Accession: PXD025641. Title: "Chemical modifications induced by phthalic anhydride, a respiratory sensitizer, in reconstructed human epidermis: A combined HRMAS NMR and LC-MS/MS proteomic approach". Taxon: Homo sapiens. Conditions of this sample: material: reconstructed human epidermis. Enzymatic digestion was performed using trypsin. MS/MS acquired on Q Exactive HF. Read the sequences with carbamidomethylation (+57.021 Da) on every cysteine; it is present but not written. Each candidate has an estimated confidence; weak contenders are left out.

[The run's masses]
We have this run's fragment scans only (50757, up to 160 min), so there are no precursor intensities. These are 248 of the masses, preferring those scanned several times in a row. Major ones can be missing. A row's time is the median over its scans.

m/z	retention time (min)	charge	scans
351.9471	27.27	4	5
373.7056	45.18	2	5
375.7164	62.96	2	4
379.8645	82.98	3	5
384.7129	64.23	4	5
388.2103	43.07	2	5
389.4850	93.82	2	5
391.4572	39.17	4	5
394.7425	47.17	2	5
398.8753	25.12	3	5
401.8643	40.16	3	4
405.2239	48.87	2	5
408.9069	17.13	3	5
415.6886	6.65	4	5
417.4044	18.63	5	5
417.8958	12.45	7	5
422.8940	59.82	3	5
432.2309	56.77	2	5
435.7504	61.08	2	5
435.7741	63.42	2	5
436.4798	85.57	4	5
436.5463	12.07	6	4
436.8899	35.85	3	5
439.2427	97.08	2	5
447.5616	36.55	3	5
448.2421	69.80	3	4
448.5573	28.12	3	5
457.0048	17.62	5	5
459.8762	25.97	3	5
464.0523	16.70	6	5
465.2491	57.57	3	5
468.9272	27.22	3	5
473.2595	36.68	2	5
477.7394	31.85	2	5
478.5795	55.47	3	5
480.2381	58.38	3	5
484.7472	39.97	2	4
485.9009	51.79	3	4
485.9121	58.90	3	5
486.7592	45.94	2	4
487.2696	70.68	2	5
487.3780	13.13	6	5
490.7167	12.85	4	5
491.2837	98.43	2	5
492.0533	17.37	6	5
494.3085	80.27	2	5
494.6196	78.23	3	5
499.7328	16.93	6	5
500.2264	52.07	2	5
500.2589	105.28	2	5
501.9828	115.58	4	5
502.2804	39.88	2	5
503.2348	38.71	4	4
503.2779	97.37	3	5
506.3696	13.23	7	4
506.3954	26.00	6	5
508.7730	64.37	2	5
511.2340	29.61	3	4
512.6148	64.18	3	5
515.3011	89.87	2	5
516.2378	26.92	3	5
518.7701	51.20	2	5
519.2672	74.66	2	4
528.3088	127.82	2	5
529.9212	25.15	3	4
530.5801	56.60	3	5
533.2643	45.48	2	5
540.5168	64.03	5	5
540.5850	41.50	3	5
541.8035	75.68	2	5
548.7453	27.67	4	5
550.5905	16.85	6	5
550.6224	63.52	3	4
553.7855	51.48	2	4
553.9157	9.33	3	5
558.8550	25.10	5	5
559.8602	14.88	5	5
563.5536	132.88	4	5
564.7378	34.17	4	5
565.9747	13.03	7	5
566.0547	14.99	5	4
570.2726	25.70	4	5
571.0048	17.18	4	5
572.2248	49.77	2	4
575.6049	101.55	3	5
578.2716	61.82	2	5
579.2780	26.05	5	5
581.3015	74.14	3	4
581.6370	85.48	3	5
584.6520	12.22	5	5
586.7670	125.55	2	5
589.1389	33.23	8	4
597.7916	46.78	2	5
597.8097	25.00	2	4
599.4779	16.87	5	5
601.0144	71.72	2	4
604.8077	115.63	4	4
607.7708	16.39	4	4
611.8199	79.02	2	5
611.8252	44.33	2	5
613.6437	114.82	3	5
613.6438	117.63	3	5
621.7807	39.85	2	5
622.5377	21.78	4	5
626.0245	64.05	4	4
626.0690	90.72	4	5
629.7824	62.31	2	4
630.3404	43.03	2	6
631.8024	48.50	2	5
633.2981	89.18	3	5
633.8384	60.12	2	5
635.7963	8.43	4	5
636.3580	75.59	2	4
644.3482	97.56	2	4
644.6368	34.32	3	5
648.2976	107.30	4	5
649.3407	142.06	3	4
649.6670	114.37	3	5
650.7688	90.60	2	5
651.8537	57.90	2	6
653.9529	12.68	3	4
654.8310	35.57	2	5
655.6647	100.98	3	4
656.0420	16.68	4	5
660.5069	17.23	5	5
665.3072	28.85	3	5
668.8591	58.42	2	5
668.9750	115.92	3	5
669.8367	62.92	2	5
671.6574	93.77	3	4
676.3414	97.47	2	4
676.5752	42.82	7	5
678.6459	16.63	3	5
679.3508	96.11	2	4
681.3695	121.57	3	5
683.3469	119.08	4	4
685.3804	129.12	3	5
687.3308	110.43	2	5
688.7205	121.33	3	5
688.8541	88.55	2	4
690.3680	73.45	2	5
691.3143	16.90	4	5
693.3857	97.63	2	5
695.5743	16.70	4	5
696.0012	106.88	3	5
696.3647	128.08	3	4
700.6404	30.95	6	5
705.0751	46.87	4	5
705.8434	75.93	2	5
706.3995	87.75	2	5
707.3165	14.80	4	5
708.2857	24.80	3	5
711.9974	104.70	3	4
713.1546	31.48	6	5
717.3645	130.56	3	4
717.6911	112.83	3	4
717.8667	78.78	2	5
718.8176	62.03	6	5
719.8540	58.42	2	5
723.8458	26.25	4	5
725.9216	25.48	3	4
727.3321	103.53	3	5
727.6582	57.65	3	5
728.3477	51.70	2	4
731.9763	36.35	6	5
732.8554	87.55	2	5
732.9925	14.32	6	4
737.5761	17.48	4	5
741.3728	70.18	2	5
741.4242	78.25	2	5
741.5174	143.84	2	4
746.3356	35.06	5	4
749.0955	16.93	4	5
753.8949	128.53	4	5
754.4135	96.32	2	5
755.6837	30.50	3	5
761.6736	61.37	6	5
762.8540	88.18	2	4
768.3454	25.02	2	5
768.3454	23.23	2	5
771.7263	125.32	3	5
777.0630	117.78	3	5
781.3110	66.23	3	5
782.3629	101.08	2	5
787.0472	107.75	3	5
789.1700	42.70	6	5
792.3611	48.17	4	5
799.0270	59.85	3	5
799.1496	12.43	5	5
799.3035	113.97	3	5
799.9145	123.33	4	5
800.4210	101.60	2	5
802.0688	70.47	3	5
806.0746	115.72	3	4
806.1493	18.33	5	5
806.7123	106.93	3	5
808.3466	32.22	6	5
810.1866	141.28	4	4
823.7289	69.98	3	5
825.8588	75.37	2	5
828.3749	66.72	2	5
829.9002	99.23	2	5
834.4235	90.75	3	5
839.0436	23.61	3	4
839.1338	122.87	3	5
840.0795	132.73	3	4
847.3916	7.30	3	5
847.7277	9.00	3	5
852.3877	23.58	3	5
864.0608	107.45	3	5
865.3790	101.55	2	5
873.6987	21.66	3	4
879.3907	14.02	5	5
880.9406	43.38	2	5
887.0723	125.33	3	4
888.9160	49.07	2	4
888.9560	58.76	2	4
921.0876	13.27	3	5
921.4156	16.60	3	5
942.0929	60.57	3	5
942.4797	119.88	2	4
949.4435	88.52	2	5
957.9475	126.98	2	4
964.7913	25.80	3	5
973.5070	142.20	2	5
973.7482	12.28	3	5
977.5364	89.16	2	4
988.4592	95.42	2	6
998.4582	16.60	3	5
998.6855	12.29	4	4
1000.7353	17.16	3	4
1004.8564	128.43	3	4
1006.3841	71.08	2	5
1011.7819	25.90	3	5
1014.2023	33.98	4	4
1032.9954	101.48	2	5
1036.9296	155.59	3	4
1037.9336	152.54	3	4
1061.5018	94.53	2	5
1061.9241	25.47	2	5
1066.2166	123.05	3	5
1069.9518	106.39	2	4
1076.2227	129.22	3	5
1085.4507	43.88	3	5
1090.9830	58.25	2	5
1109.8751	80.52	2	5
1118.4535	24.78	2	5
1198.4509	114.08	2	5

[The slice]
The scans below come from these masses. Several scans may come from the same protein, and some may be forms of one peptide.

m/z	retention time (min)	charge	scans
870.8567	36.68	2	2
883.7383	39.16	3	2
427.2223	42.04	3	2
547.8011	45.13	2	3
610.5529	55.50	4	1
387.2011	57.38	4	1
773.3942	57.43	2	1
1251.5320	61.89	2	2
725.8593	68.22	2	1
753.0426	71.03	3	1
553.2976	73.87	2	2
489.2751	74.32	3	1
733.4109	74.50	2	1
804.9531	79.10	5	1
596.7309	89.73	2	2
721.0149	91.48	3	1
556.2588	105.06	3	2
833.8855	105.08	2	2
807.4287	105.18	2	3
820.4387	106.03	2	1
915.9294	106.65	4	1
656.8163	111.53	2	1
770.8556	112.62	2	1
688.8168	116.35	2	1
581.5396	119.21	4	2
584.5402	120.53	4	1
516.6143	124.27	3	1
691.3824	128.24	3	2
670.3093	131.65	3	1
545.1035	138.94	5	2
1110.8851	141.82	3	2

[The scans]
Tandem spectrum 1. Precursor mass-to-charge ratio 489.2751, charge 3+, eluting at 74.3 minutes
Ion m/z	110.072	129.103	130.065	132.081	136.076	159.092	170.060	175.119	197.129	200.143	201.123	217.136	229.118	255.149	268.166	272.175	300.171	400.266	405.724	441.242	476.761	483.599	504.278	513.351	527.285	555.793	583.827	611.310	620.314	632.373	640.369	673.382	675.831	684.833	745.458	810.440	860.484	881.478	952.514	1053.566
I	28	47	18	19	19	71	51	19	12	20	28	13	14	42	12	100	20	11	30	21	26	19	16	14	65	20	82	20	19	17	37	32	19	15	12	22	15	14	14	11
Putative IDs:
  WLLTAAHCLKPR [0.99]
Explained peaks: 272.175 y2; 583.827 y10++; 159.092 imm W; 527.285 y9++; 640.369 y11++; 673.382 y5; 405.724 y6++; 110.072 imm H; 476.761 y8++; 810.440 y6; 441.242 y7++; 300.171 b2; 483.599 p-NH3+++; 175.119 y1; 881.478 y7; 513.351 y4; 952.514 y8; 1053.566 y9; 400.266 y3
Probable second peptide in the scan: VEESYDLKDTLR/3 at m/z 489.92, with 229.118 b2; 504.278 y4; 632.373 y5; 745.458 y6; 860.484 y7

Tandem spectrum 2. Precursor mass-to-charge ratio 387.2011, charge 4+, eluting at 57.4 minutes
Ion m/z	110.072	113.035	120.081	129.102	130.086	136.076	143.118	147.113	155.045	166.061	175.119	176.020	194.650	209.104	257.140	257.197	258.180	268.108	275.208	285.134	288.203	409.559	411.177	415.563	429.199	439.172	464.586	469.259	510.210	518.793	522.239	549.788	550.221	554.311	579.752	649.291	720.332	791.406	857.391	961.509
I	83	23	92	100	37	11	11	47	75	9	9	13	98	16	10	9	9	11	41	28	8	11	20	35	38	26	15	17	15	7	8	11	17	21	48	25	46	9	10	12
Putative IDs:
  GN[Ammonia-loss]FHAVYRDDLKK [0.70]
Explained peaks: 129.102 y1-H2O; 194.650 y3++; 120.081 imm F; 110.072 imm H; 155.045 b2; 579.752 b10++; 147.113 y1; 275.208 y2; 130.086 y1-NH3; 415.563 y10+++; 285.134 internal-FH; 439.172 b4; 554.311 y9++; 411.177 a4; 469.259 y7++; 209.104 internal-HA; 464.586 y11+++; 510.210 b5; 136.076 imm Y; 257.140 internal-FH-CO; 257.197 y2-H2O; 258.180 y2-NH3; 522.239 b9++; 518.793 y8++

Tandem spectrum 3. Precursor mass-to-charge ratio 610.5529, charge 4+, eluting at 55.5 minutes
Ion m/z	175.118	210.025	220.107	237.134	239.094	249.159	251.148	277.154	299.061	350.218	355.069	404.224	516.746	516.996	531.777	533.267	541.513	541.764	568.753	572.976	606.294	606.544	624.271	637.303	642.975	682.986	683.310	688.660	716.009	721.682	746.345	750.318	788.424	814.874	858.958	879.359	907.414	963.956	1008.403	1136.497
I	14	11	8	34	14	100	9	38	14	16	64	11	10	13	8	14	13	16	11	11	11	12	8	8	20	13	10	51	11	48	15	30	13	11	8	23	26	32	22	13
Putative IDs:
  YIVHLGQHNLQKEEGCEQTR [0.99]
Explained peaks: 249.159 a2; 688.660 y17+++; 721.682 y18+++; 277.154 b2; 237.134 internal-VH; 963.956 y16++; 750.318 y6; 907.414 y15++; 879.359 y7; 1008.403 y8; 642.975 y16+++; 541.764 y18++++ isotope; 350.218 internal-IVH; 746.345 y12++; 533.267 y4; 175.118 y1; 541.513 y18++++; 1136.497 y9; 516.996 y17++++ isotope; 606.544 p-NH3++++ isotope; 404.224 y3; 606.294 p-NH3++++; 814.874 y13++; 568.753 y9++; 516.746 y17++++; 251.148 internal-HL; 624.271 y10-NH3++; 531.777 b9++

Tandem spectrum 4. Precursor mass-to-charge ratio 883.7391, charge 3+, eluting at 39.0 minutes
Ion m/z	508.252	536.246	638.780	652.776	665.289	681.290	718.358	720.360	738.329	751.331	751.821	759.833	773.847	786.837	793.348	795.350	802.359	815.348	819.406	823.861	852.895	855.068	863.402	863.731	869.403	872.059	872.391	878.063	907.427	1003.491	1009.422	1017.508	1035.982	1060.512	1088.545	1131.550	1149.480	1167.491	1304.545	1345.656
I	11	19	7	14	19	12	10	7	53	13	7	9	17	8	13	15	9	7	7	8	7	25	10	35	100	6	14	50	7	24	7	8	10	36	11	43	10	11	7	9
Putative IDs:
  ELRDFNLDGAPYGYTPFCDSRR [0.60]
Explained peaks: 878.063 p-NH3+++; 1131.550 b10; 1060.512 b9; 1003.491 b8; 795.350 y13++; 872.391 y15-H2O++; 751.331 y12-NH3++; 759.833 y12++; 823.861 y14++; 786.837 y13-NH3++; 815.348 y14-NH3++

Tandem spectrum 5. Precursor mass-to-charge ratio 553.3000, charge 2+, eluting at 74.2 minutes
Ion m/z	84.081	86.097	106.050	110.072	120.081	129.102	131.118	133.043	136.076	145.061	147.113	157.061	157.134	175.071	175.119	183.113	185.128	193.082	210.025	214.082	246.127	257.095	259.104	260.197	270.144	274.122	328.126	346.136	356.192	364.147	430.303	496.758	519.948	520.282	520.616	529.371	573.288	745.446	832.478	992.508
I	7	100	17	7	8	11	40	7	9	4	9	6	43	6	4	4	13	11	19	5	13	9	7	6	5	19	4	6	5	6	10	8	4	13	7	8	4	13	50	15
Putative IDs:
  LCSSEVGLLK [0.99]
Explained peaks: 86.097 imm L/I; 832.478 y8; 274.122 b2; 992.508 y9; 246.127 a2; 745.446 y7; 129.102 y1-H2O; 430.303 y4; 147.113 y1; 529.371 y5; 496.758 y9++; 133.043 imm C(cam); 84.081 imm K-NH3; 260.197 y2; 157.061 internal-SS-H2O; 175.071 internal-SS

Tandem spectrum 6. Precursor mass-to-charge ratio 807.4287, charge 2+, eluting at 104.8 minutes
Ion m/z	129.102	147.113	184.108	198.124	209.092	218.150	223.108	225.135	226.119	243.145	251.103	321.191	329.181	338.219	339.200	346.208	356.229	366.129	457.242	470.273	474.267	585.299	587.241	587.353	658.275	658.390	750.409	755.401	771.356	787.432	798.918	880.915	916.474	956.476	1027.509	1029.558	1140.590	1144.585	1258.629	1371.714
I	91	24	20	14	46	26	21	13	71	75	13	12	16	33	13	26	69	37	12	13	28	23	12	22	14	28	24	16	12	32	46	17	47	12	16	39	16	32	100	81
Putative IDs:
  NKLNDLEEALQQAK [0.99]
Explained peaks: 1258.629 y11; 129.102 y1-H2O; 1371.714 y12; 243.145 b2; 226.119 b2-NH3; 356.229 b3; 916.474 y8; 798.918 p-NH3++; 1029.558 y9; 338.219 b3-H2O; 1144.585 y10; 787.432 y7; 474.267 y4; 658.390 y6; 218.150 y2; 346.208 y3; 147.113 y1; 750.409 y13++; 585.299 b5; 587.353 y5; 1140.590 b10; 1027.509 b9; 329.181 y3-NH3; 339.200 b3-NH3; 225.135 b2-H2O; 470.273 b4; 457.242 y4-NH3; 956.476 b8

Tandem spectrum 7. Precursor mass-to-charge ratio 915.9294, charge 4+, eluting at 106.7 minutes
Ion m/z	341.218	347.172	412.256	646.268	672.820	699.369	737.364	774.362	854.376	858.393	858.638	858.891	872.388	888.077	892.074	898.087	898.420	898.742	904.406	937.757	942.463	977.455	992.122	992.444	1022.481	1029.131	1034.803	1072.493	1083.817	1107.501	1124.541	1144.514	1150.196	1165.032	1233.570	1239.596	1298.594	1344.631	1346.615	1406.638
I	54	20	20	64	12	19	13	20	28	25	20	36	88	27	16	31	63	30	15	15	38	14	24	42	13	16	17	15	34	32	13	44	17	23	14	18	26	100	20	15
Putative IDs: none found

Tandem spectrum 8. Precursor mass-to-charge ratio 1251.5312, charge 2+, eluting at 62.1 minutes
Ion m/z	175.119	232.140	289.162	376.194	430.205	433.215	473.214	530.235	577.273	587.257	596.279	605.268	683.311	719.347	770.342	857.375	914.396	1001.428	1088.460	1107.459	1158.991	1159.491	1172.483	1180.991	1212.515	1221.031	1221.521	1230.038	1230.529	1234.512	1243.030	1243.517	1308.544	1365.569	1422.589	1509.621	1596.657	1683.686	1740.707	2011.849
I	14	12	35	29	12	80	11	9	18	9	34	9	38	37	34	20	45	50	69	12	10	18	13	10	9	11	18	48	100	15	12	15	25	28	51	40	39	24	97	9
Putative IDs:
  AAFGGSGGR[Deamidated]GSSSGGGYSSGSSSYGSGGR [0.90]
Explained peaks: 1740.707 y20; 433.215 y5; 1088.460 y12; 1422.589 y16; 1001.428 y11; 914.396 y10; 1509.621 y17; 1596.657 y18; 683.311 y7; 289.162 y3; 770.342 y8; 596.279 y6; 376.194 y4; 1365.569 y15; 1308.544 y14; 1683.686 y19; 857.375 y9; 577.273 a8; 1234.512 b16-NH3; 175.119 y1; 232.140 y2; 1107.459 b26++; 473.214 b6-H2O; 530.235 b7-H2O; 2011.849 y23; 605.268 b8; 587.257 b8-H2O

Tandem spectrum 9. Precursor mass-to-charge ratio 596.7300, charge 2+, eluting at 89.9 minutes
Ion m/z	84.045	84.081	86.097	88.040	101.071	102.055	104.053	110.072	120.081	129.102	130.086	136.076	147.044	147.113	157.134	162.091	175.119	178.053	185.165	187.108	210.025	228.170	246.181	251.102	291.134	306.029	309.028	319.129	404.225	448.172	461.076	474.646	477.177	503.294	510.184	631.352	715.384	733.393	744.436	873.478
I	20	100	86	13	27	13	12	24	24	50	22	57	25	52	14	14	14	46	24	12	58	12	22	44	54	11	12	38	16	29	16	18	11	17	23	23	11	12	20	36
Putative IDs:
  DYQELMNVK and an iron(III) ion in place of three protons (+52.911 Da), position not fixed by the fragments [0.40]
Explained peaks: 84.081 imm K-NH3; 86.097 imm L/I; 136.076 imm Y; 147.113 y1; 129.102 y1-H2O; 101.071 imm Q; 246.181 y2; 130.086 y1-NH3; 84.045 imm E-H2O; 102.055 imm E; 733.393 y6; 228.170 y2-H2O; 104.053 imm M; 715.384 y6-H2O

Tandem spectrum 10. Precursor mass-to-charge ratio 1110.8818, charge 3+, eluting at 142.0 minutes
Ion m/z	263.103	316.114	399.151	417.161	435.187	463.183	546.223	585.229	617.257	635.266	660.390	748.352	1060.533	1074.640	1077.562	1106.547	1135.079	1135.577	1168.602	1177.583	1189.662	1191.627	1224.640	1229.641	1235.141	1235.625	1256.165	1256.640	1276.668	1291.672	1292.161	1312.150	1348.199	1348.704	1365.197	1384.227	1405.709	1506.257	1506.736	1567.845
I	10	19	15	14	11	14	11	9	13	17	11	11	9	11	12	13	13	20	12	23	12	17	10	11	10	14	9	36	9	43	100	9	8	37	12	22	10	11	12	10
Putative IDs:
  TAFDEAIAELDTLS[Formyl]EESYKDSTLIMQLLR [0.20]
  TAFDEAIAELDT[Formyl]LSEESYKDSTLIMQLLR [0.15]
The peaks do not settle the modification site.
Explained peaks under the best match: 1292.161 y22++; 1348.704 y23++; 1256.640 y21++; 1384.227 y24++; 1135.577 y19++; 316.114 internal-DEA; 635.266 b6; 463.183 internal-AFDE; 617.257 b6-H2O; 1189.662 y10; 1506.257 y26++; 1074.640 y9; 546.223 b5-H2O; 660.390 y5; 748.352 b7; 435.187 b4; 1567.845 y13; 263.103 internal-FD

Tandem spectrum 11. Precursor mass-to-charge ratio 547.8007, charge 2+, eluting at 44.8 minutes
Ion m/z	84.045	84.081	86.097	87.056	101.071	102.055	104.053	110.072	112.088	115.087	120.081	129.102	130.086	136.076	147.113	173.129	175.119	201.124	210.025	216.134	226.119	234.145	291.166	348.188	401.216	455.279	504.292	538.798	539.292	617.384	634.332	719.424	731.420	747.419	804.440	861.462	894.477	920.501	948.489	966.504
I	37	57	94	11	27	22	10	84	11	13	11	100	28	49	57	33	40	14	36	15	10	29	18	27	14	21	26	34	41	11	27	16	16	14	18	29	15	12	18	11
Putative IDs:
  VTYRGINGSK [0.99]
Explained peaks: 129.102 y1-H2O; 86.097 imm L/I; 84.081 imm K-NH3; 147.113 y1; 136.076 imm Y; 539.292 p-NH3++; 538.798 p-H2O++; 173.129 a2; 861.462 b8; 234.145 y2; 130.086 y1-NH3; 948.489 b9; 291.166 y3; 804.440 b7; 731.420 y7; 216.134 y2-H2O; 894.477 y8; 201.124 b2; 920.501 a9; 87.056 imm N; 112.088 imm R-NH3

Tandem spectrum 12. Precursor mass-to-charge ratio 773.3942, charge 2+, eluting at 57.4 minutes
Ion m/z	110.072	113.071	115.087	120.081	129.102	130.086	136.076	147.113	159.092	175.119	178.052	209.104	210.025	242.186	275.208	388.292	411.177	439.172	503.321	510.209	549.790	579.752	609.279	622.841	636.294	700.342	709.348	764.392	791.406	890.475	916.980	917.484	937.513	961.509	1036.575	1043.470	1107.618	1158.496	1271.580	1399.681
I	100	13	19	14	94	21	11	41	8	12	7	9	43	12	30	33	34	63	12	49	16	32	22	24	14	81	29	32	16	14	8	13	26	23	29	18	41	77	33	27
Putative IDs:
  GN[Ammonia-loss]FHAVYRDDLKK [0.70]
Explained peaks: 110.072 imm H; 129.102 y1-H2O; 700.342 b12++; 1158.496 b10; 439.172 b4; 510.209 b5; 147.113 y1; 1107.618 y9; 411.177 a4; 388.292 y3; 1271.580 b11; 764.392 p-H2O++; 579.752 b10++; 275.208 y2; 1036.575 y8; 1399.681 b12; 937.513 y7; 622.841 y10++; 609.279 b6; 130.086 y1-NH3; 1043.470 b9; 636.294 b11++; 120.081 imm F; 242.186 internal-LK; 503.321 y4; 136.076 imm Y; 209.104 internal-HA

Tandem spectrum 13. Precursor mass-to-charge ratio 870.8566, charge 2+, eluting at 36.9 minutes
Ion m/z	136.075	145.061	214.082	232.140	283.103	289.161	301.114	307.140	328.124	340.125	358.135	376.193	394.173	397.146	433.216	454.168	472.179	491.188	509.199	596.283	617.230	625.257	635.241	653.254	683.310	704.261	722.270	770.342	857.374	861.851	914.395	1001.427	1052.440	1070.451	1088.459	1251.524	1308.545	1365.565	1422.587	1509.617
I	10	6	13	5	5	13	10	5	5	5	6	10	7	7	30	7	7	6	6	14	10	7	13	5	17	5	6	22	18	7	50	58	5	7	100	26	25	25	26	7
Against scan 8, this peptide measures about 761.35 Da lighter. Recurring here: that scan's y9, y10, y11, y12, y14, y15, y16 and y17.
Putative IDs:
  GSSSGGGYSSGSSSYGSGGR [0.99]
Explained peaks: 1088.459 y12; 1001.427 y11; 914.395 y10; 433.216 y5; 1251.524 y13; 1422.587 y16; 1308.545 y14; 1365.565 y15; 770.342 y8; 857.374 y9; 683.310 y7; 596.283 y6; 635.241 b8-H2O; 289.161 y3; 214.082 b3-H2O; 301.114 b4-H2O; 136.075 imm Y; 376.193 y4; 861.851 p-H2O++; 1509.617 y17; 472.179 b7-H2O; 625.257 a8; 1070.451 y12-H2O; 145.061 b2; 722.270 b9-H2O; 358.135 b5-H2O; 653.254 b8; 232.140 y2

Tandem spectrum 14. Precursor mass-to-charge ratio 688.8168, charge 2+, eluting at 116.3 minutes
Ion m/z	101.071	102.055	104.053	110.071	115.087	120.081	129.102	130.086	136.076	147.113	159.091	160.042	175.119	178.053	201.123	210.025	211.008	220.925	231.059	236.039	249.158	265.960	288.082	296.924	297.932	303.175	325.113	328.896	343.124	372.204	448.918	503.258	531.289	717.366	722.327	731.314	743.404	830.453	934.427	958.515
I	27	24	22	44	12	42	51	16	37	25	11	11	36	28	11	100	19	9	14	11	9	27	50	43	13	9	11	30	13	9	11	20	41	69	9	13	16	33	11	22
Putative IDs:
  DDGMQIWGAVER [0.99]
Explained peaks: 717.366 y6; 288.082 b3; 531.289 y5; 175.119 y1; 830.453 y7; 101.071 imm Q; 102.055 imm E; 104.053 imm M; 958.515 y8; 231.059 b2; 159.091 imm W

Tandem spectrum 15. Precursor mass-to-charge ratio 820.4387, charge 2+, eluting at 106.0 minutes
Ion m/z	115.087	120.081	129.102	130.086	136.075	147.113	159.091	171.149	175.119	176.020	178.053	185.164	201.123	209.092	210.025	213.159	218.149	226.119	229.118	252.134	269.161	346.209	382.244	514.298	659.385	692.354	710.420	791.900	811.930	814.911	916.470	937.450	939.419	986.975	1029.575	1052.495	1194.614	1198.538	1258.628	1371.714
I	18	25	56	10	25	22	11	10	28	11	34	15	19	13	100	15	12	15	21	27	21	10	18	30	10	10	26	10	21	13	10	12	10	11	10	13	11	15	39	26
Relative to scan 6, this peptide measures about 26.02 Da heavier. Shared peaks include that scan's y1, y2, y3, y8, y11 and y12. Shifted by that mass: that scan's b2 to 269.161, b3 to 382.244.
Putative IDs:
  [Delta:H(2)C(2)]-NKLNDLEEALQQAK [0.90]
Explained peaks: 129.102 y1-H2O; 1258.628 y11; 252.134 b2-NH3; 1371.714 y12; 147.113 y1; 269.161 b2; 811.930 p-NH3++; 201.123 y2-NH3; 382.244 b3; 218.149 y2; 130.086 y1-NH3; 916.470 y8; 346.209 y3

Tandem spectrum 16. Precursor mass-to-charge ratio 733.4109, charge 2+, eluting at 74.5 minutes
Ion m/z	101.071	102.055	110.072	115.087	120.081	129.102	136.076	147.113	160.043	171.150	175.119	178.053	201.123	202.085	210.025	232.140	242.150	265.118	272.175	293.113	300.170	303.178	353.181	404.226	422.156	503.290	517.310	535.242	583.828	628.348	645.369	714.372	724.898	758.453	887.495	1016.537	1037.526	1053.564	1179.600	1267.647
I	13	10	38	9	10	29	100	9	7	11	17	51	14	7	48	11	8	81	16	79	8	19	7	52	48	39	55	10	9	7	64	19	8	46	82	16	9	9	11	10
The same neutral mass as scan 1, at another charge and at about the same time. The peaks in common include scan 1's b2, y1, y2, y9 and y10++.
Putative IDs:
  WLLTAAHCLKPR [0.90]
Explained peaks: 110.072 imm H; 175.119 y1; 272.175 y2; 583.828 y10++; 1053.564 y9; 724.898 p-NH3++; 300.170 b2

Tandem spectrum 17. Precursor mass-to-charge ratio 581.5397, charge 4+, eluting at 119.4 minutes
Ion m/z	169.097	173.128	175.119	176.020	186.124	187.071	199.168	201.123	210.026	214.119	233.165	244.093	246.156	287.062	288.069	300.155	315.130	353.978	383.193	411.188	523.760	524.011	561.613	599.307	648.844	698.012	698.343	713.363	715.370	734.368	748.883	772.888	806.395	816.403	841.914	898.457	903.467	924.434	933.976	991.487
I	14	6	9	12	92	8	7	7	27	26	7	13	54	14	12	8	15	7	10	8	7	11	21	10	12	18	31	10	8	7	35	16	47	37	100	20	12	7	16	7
Putative IDs:
  NVQDAIADAEQRGEH[Oxidation]ALKDAR [0.60]
Explained peaks: 841.914 y15++; 186.124 a2; 246.156 y2; 806.395 y14++; 748.883 y13++; 214.119 b2; 561.613 y15+++; 898.457 y16++; 933.976 y17++; 315.130 internal-QDA; 244.093 internal-QD; 648.844 y11++; 713.363 y12++; 599.307 y16+++; 175.119 y1; 300.155 internal-DAI; 187.071 internal-DA; 991.487 y18++

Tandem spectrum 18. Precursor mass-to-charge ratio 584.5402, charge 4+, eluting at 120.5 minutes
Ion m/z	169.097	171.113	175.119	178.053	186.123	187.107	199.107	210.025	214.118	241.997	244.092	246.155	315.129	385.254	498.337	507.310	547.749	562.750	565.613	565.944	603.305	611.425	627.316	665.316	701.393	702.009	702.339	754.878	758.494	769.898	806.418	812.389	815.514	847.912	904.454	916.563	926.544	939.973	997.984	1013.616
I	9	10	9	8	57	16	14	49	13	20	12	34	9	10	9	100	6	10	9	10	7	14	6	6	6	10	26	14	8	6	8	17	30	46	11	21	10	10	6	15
Putative IDs:
  NVQDAIADAEQRGEHALK[Formyl]DAR [0.85]
Explained peaks: 186.123 a2; 847.912 y15++; 246.155 y2; 812.389 y14++; 754.878 y13++; 214.118 b2; 904.454 y16++; 565.944 y15+++ isotope; 939.973 y17++; 565.613 y15+++; 315.129 internal-QDA; 175.119 y1; 603.305 y16+++; 701.393 y6

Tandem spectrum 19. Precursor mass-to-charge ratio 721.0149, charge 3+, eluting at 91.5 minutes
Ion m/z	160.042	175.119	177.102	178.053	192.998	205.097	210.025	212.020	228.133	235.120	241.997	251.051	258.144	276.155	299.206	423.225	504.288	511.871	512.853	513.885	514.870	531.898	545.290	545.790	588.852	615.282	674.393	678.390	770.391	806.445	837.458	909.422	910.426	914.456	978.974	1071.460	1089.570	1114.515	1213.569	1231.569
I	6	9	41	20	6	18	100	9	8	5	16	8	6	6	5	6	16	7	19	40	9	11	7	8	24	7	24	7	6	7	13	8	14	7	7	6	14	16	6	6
Putative IDs:
  GFECKPHSQ[Deamidated]PWQAALFEK [0.45]
  GFECKPHSQPWQAALFEK selected as M+1 [0.40]
The 1 Da shift has two readings: isotope or deamidation.
Explained peaks under the best match: 177.102 a2; 205.097 b2; 1089.570 y9; 545.790 y9++ isotope; 806.445 y7; 978.974 y16++; 545.290 y9++; 678.390 y6; 914.456 y15++; 276.155 y2; 423.225 y3; 258.144 y2-H2O; 770.391 y13++

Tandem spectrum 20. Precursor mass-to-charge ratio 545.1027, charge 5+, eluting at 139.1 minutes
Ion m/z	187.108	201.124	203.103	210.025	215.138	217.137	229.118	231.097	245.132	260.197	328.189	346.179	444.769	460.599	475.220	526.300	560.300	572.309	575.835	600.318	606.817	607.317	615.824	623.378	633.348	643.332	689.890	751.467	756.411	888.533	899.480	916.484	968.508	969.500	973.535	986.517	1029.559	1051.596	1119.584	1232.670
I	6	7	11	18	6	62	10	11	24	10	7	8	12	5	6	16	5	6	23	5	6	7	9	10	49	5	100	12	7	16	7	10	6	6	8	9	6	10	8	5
Putative IDs:
  MLTELEKALNSIIDVYHKYSLIK [0.99]
Explained peaks: 689.890 y11++; 217.137 a2; 633.348 y10++; 245.132 b2; 575.835 y9++; 888.533 y7; 526.300 y8++; 751.467 y6; 444.769 y7++; 203.103 internal-TE-CO; 231.097 internal-TE; 1051.596 y8; 623.378 y5; 260.197 y2; 916.484 b8; 229.118 internal-ID; 615.824 b11++; 346.179 b3; 328.189 internal-IDV; 607.317 b11-NH3++; 201.124 internal-SI; 215.138 internal-LT; 572.309 b10++; 606.817 b11-H2O++; 1029.559 b9; 475.220 b4

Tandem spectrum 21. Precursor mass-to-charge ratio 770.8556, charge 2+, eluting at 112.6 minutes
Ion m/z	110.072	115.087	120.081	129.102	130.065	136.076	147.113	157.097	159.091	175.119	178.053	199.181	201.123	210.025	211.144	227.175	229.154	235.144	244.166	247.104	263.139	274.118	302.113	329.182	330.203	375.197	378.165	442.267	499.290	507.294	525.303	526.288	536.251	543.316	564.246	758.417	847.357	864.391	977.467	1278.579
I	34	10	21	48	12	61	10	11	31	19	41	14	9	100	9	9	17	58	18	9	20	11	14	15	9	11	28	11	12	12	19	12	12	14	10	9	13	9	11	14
Putative IDs:
  YVDWIQETMKNN [0.99]
Explained peaks: 136.076 imm Y; 235.144 a2; 159.091 imm W; 378.165 b3; 263.139 b2; 1278.579 y10; 847.357 y7-NH3; 536.251 a4; 977.467 y8; 375.197 y3; 564.246 b4; 247.104 y2; 864.391 y7

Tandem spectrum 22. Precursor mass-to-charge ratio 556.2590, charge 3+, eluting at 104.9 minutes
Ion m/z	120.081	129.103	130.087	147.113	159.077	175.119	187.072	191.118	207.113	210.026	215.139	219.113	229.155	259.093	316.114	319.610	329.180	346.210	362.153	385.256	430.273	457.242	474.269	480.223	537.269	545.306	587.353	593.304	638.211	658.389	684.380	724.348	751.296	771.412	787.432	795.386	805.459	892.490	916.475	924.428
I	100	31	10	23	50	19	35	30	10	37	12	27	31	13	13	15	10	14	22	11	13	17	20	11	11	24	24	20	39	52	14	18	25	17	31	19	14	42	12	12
Against scan 6, this peptide measures about 52.91 Da heavier. Recurring here: scan 6's y1, y3, y4, y5, y6, y7 and y8. Moved by the same mass: scan 6's b5 to 638.211.
Putative IDs:
  NKLNDLEEALQQAK plus an iron(III) ion in place of three protons (+52.911 Da), site not determined [0.90]
Explained peaks: 658.389 y6; 638.211 b5; 129.103 y1-H2O; 787.432 y7; 751.296 b6; 587.353 y5; 147.113 y1; 474.269 y4; 457.242 y4-NH3; 319.610 b5++; 346.210 y3; 916.475 y8; 329.180 y3-NH3; 130.087 y1-NH3

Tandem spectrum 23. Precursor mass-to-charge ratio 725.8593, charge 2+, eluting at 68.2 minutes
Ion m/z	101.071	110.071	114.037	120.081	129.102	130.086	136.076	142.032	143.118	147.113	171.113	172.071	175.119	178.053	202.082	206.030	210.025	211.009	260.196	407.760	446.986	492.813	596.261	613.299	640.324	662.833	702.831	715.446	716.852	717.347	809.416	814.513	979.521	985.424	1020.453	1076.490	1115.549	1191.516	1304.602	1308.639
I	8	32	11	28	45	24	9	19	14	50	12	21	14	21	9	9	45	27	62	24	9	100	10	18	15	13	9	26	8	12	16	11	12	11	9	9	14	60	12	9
Putative IDs:
  GNFH[Oxidation]AVYRDDLK [0.75]
Explained peaks: 260.196 y2; 1191.516 b10; 147.113 y1; 129.102 y1-H2O; 110.071 imm H; 120.081 imm F; 130.086 y1-NH3; 172.071 b2; 809.416 y6; 640.324 y10++; 1115.549 y9-NH3; 143.118 internal-AV-CO; 1304.602 b11; 717.347 p-NH3++; 979.521 y8; 171.113 internal-AV; 596.261 b10++; 1076.490 b9; 136.076 imm Y; 716.852 p-H2O++

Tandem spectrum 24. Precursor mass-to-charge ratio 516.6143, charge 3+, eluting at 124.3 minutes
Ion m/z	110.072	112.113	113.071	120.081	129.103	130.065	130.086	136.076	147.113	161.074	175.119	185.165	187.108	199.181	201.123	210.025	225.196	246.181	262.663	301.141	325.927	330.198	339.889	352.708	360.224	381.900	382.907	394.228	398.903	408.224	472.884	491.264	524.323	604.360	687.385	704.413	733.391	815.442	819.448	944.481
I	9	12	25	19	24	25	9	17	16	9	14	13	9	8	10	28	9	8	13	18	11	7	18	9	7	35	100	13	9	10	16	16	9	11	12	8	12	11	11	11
Putative IDs:
  [Delta:H(2)C(2)]-LLRDYQELMNVK [0.80]
Explained peaks: 129.103 y1-H2O; 136.076 imm Y; 147.113 y1; 491.264 y4; 262.663 b4++; 687.385 b5; 112.113 a1; 733.391 y6; 944.481 b7; 815.442 b6; 408.224 b6++; 225.196 a2; 130.086 y1-NH3; 524.323 b4; 246.181 y2; 360.224 y3

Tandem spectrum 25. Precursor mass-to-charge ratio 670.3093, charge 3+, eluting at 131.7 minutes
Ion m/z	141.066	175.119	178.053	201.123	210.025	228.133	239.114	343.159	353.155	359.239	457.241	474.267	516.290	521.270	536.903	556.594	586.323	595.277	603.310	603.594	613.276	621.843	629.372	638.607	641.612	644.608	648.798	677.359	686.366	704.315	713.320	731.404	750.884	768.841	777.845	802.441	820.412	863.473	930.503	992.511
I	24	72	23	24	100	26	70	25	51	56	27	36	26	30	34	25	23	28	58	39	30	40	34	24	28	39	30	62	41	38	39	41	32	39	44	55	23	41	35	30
Putative IDs:
  LNDLEEALQQAKEDLAR with an iron(III) ion in place of three protons (+52.911 Da) (unlocalised) [0.90]
Explained peaks: 175.119 y1; 677.359 y12-H2O++; 603.310 y5; 359.239 y3; 802.441 y7; 731.404 y6; 686.366 y12++; 621.843 y11++; 474.267 y4; 930.503 y8; 521.270 y9-NH3++; 457.241 y4-NH3; 228.133 b2; 343.159 b3; 586.323 y10++

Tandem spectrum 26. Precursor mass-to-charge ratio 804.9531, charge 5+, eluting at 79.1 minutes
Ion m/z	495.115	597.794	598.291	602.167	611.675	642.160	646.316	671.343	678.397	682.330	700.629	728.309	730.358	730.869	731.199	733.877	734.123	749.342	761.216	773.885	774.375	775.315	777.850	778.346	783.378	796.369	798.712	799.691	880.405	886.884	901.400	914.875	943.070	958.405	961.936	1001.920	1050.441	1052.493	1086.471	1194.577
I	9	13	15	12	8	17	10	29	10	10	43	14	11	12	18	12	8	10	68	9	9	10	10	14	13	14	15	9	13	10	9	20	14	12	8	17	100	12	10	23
Putative IDs:
  CPPKNPVQCLPPASSGCAPSSGGCGPSSEGGCFLNHHR [0.90]
Explained peaks: 1050.441 y20++; 700.629 y20+++; 1194.577 b10; 914.875 y17++; 1001.920 y19++; 598.291 b10++ isotope; 778.346 y14++ isotope; 943.070 y28+++; 597.794 b10++; 958.405 y18++; 730.358 b13++; 749.342 y13++; 777.850 y14++; 646.316 b11++; 773.885 b14++

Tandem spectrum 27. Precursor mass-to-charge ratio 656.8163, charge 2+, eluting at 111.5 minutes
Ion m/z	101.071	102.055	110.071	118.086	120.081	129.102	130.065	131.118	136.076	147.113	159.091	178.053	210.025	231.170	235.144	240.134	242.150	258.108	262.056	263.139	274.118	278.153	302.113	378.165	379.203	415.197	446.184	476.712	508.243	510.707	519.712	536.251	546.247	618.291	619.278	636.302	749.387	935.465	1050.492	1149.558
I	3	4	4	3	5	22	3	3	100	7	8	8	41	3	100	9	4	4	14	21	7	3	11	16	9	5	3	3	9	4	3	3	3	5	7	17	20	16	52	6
Compared with scan 21, the neutral mass is about 228.08 Da lighter. Shared peaks include that scan's b2 and b3. Moved by the same mass: scan 21's y3 to 147.113 (y1 here), y7 to 636.302 (y5 here), y8 to 749.387 (y6 here), y10 to 1050.492 (y8 here).
Putative IDs:
  YVDWIQETMK [0.99]
Explained peaks: 136.076 imm Y; 235.144 a2; 1050.492 y8; 129.102 y1-H2O; 263.139 b2; 749.387 y6; 636.302 y5; 378.165 b3; 935.465 y7; 302.113 internal-DW; 508.243 y4; 379.203 y3; 159.091 imm W; 274.118 internal-DW-CO; 147.113 y1; 619.278 y5-NH3; 1149.558 y9; 618.291 y5-H2O; 415.197 internal-DWI; 242.150 internal-IQ; 102.055 imm E; 258.108 internal-QE; 278.153 y2; 101.071 imm Q

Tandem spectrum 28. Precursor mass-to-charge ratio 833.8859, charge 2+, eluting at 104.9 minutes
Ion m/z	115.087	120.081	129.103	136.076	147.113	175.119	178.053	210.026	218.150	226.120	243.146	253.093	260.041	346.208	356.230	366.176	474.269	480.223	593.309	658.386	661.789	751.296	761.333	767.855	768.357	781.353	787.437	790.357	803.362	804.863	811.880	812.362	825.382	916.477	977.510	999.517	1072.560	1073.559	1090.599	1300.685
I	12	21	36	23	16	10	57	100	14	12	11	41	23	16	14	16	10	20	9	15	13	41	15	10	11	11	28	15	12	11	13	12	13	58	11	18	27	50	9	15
The same neutral mass as scan 22, at another charge and at about the same time. Shared peaks include scan 22's b6, y1, y3, y4, y6, y7 and y8.
Putative IDs:
  NKLNDLEEALQQAK plus an iron(III) ion in place of three protons (+52.911 Da), site not determined [0.90]
Explained peaks: 916.477 y8; 751.296 b6; 129.103 y1-H2O; 787.437 y7; 346.208 y3; 147.113 y1; 658.386 y6; 218.150 y2; 356.230 b3; 825.382 p-NH3++; 226.120 b2-NH3; 243.146 b2; 768.357 y13-NH3++; 474.269 y4; 767.855 y13-H2O++

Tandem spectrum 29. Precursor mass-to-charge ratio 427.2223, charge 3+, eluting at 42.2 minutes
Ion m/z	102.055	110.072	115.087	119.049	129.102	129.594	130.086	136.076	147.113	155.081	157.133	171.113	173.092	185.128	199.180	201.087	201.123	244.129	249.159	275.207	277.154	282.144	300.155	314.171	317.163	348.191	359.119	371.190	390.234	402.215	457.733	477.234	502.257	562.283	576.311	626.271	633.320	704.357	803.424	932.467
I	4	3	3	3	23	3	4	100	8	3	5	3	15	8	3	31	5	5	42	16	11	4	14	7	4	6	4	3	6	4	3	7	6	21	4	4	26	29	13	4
Putative IDs:
  YLAEVAAGDDKK [0.99]
Explained peaks: 136.076 imm Y; 249.159 a2; 201.087 internal-AE; 704.357 y7; 633.320 y6; 129.102 y1-H2O; 562.283 y5; 275.207 y2; 173.092 internal-AE-CO; 300.155 internal-AEV; 803.424 y8; 277.154 b2; 185.128 internal-LA; 147.113 y1; 314.171 internal-LAE; 477.234 b4; 390.234 y3; 348.191 b3; 502.257 y10++; 157.133 internal-LA-CO; 244.129 y4-H2O++; 102.055 imm E; 402.215 y8++; 317.163 y6++; 130.086 y1-NH3; 932.467 y9; 282.144 internal-AEV-H2O; 359.119 internal-AGDD; 457.733 y9-H2O++; 371.190 internal-AEVA; 171.113 internal-VA; 129.594 y2-NH3++

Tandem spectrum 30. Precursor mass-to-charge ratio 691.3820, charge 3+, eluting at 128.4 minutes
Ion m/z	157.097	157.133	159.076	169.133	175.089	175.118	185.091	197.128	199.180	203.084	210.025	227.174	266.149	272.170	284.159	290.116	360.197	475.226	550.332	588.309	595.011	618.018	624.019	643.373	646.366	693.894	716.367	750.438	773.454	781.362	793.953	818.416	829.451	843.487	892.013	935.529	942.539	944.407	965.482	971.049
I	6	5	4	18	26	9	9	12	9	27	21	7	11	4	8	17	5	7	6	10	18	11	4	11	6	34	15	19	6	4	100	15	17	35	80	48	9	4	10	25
Putative IDs:
  MASPVSITWAVRPLTLSSR [0.99]
Explained peaks: 793.953 y14++; 892.013 y16++; 935.529 y17++; 843.487 y15++; 693.894 y12++; 203.084 b2; 175.089 a2; 971.049 y18++; 750.438 y13++; 169.133 internal-PV-CO; 595.011 y16+++; 290.116 b3; 197.128 internal-PV; 266.149 internal-SPV-H2O; 643.373 y11++; 175.118 y1; 185.091 internal-SP; 284.159 internal-SPV; 157.097 internal-SP-CO; 773.454 y7; 550.332 y10++; 159.076 internal-AS; 624.019 y17+++
Probable second peptide in the scan: ICHQIEYYFGDFNLPR/3 at m/z 691.33, with 272.170 y2; 646.366 y5; 781.362 b6; 818.416 y7; 965.482 y8

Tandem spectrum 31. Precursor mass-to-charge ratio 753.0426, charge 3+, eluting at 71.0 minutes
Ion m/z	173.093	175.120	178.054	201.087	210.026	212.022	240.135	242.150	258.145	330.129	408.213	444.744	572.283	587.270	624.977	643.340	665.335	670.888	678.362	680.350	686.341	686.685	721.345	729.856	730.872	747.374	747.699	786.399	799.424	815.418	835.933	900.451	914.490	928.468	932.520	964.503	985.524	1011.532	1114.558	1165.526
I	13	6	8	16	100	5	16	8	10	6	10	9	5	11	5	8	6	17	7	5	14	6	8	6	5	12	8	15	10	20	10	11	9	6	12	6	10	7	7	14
Putative IDs:
  AEEKEVIENTEAVHQQFQK [0.99]
Explained peaks: 815.418 y6; 201.087 b2; 786.399 y13++; 686.341 b6; 173.093 a2; 747.374 p-NH3+++; 900.451 y15++; 587.270 b5; 985.524 y8; 799.424 b7; 835.933 y14++; 258.145 y2-NH3; 408.213 y6++; 914.490 y7; 721.345 y12-NH3++; 643.340 y16+++; 678.362 y5; 1114.558 y9; 330.129 b3; 729.856 y12++; 964.503 y16++; 665.335 y11++; 928.468 b8; 572.283 b10++

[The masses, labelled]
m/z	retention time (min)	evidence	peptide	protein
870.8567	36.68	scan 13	GSSSGGGYSSGSSSYGSGGR	KRT2 (or a close relative)
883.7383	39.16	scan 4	ELRDFNLDGAPYGYTPFCDSRR (uncertain)	UGGT1, if the peptide is right
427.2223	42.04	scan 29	YLAEVAAGDDKK	YWHAZ
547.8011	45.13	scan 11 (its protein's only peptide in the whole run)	VTYRGINGSK	CLIP4 (rests on one peptide)
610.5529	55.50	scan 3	YIVHLGQHNLQKEEGCEQTR	KLK11
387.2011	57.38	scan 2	GN[Ammonia-loss]FHAVYRDDLKK (uncertain)	S100A8, if the peptide is right
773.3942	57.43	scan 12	GN[Ammonia-loss]FHAVYRDDLKK (uncertain)	S100A8, if the peptide is right
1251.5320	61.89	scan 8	AAFGGSGGR[Deamidated]GSSSGGGYSSGSSSYGSGGR	KRT2 (or a close relative)
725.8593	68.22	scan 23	GNFH[Oxidation]AVYRDDLK (uncertain)	S100A8, if the peptide is right
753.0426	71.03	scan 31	AEEKEVIENTEAVHQQFQK	SERPINB13
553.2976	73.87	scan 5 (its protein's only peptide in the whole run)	LCSSEVGLLK	TMEM45A (rests on one peptide)
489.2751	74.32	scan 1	WLLTAAHCLKPR	KLK11
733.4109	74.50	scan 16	WLLTAAHCLKPR	KLK11
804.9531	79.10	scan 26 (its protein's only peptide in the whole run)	CPPKNPVQCLPPASSGCAPSSGGCGPSSEGGCFLNHHR	LCE3E (rests on one peptide)
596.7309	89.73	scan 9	DYQELMNVK with an iron(III) ion in place of three protons (+52.911 Da); the site is not settled (only a guess)	KRT2 (or a close relative), if the peptide is right
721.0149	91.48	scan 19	GFECKPHSQ[Deamidated]PWQAALFEK (uncertain)	KLK11
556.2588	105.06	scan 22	NKLNDLEEALQQAK with an iron(III) ion in place of three protons (+52.911 Da); the site is not settled	KRT2 (or a close relative)
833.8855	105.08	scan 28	NKLNDLEEALQQAK with an iron(III) ion in place of three protons (+52.911 Da) (unlocalised)	KRT2 (or a close relative)
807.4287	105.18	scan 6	NKLNDLEEALQQAK	KRT2 (or a close relative)
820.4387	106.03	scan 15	[Delta:H(2)C(2)]-NKLNDLEEALQQAK	KRT2 (or a close relative)
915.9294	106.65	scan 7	unlabelled	-
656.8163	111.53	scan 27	YVDWIQETMK	KLK11
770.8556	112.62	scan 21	YVDWIQETMKNN	KLK11
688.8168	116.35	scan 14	DDGMQIWGAVER	ALOX15B
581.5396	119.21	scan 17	NVQDAIADAEQRGEH[Oxidation]ALKDAR (uncertain)	KRT2 (or a close relative), if the peptide is right
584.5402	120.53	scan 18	NVQDAIADAEQRGEHALK[Formyl]DAR	KRT2 (or a close relative)
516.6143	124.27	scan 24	[Delta:H(2)C(2)]-LLRDYQELMNVK (uncertain)	KRT2 (or a close relative), if the peptide is right
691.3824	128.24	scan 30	MASPVSITWAVRPLTLSSR	KLK11
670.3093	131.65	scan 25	LNDLEEALQQAKEDLAR with an iron(III) ion in place of three protons (+52.911 Da); the site is not settled	KRT2 (or a close relative)
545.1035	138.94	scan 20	MLTELEKALNSIIDVYHKYSLIK	S100A8
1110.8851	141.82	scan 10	TAFDEAIAELDTLS[Formyl]EESYKDSTLIMQLLR (only a guess)	YWHAZ, if the peptide is right

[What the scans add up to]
- Scans 1, 3, 16, 19, 21, 27 and 30: 6 peptides of Kallikrein-11 (KLK11, Q9UBX7). These scans cover residues 57-74, 88-119, 148-166 and 271-282 of its 282 residues.
- Scans 6, 8, 13, 15, 18, 22, 25 and 28: 5 peptides of Keratin, type II cytoskeletal 2 epidermal (KRT2, P35908). These scans cover residues 419-458 and 516-544 of its 639 residues. Scans 9, 17 and 24 may belong here too.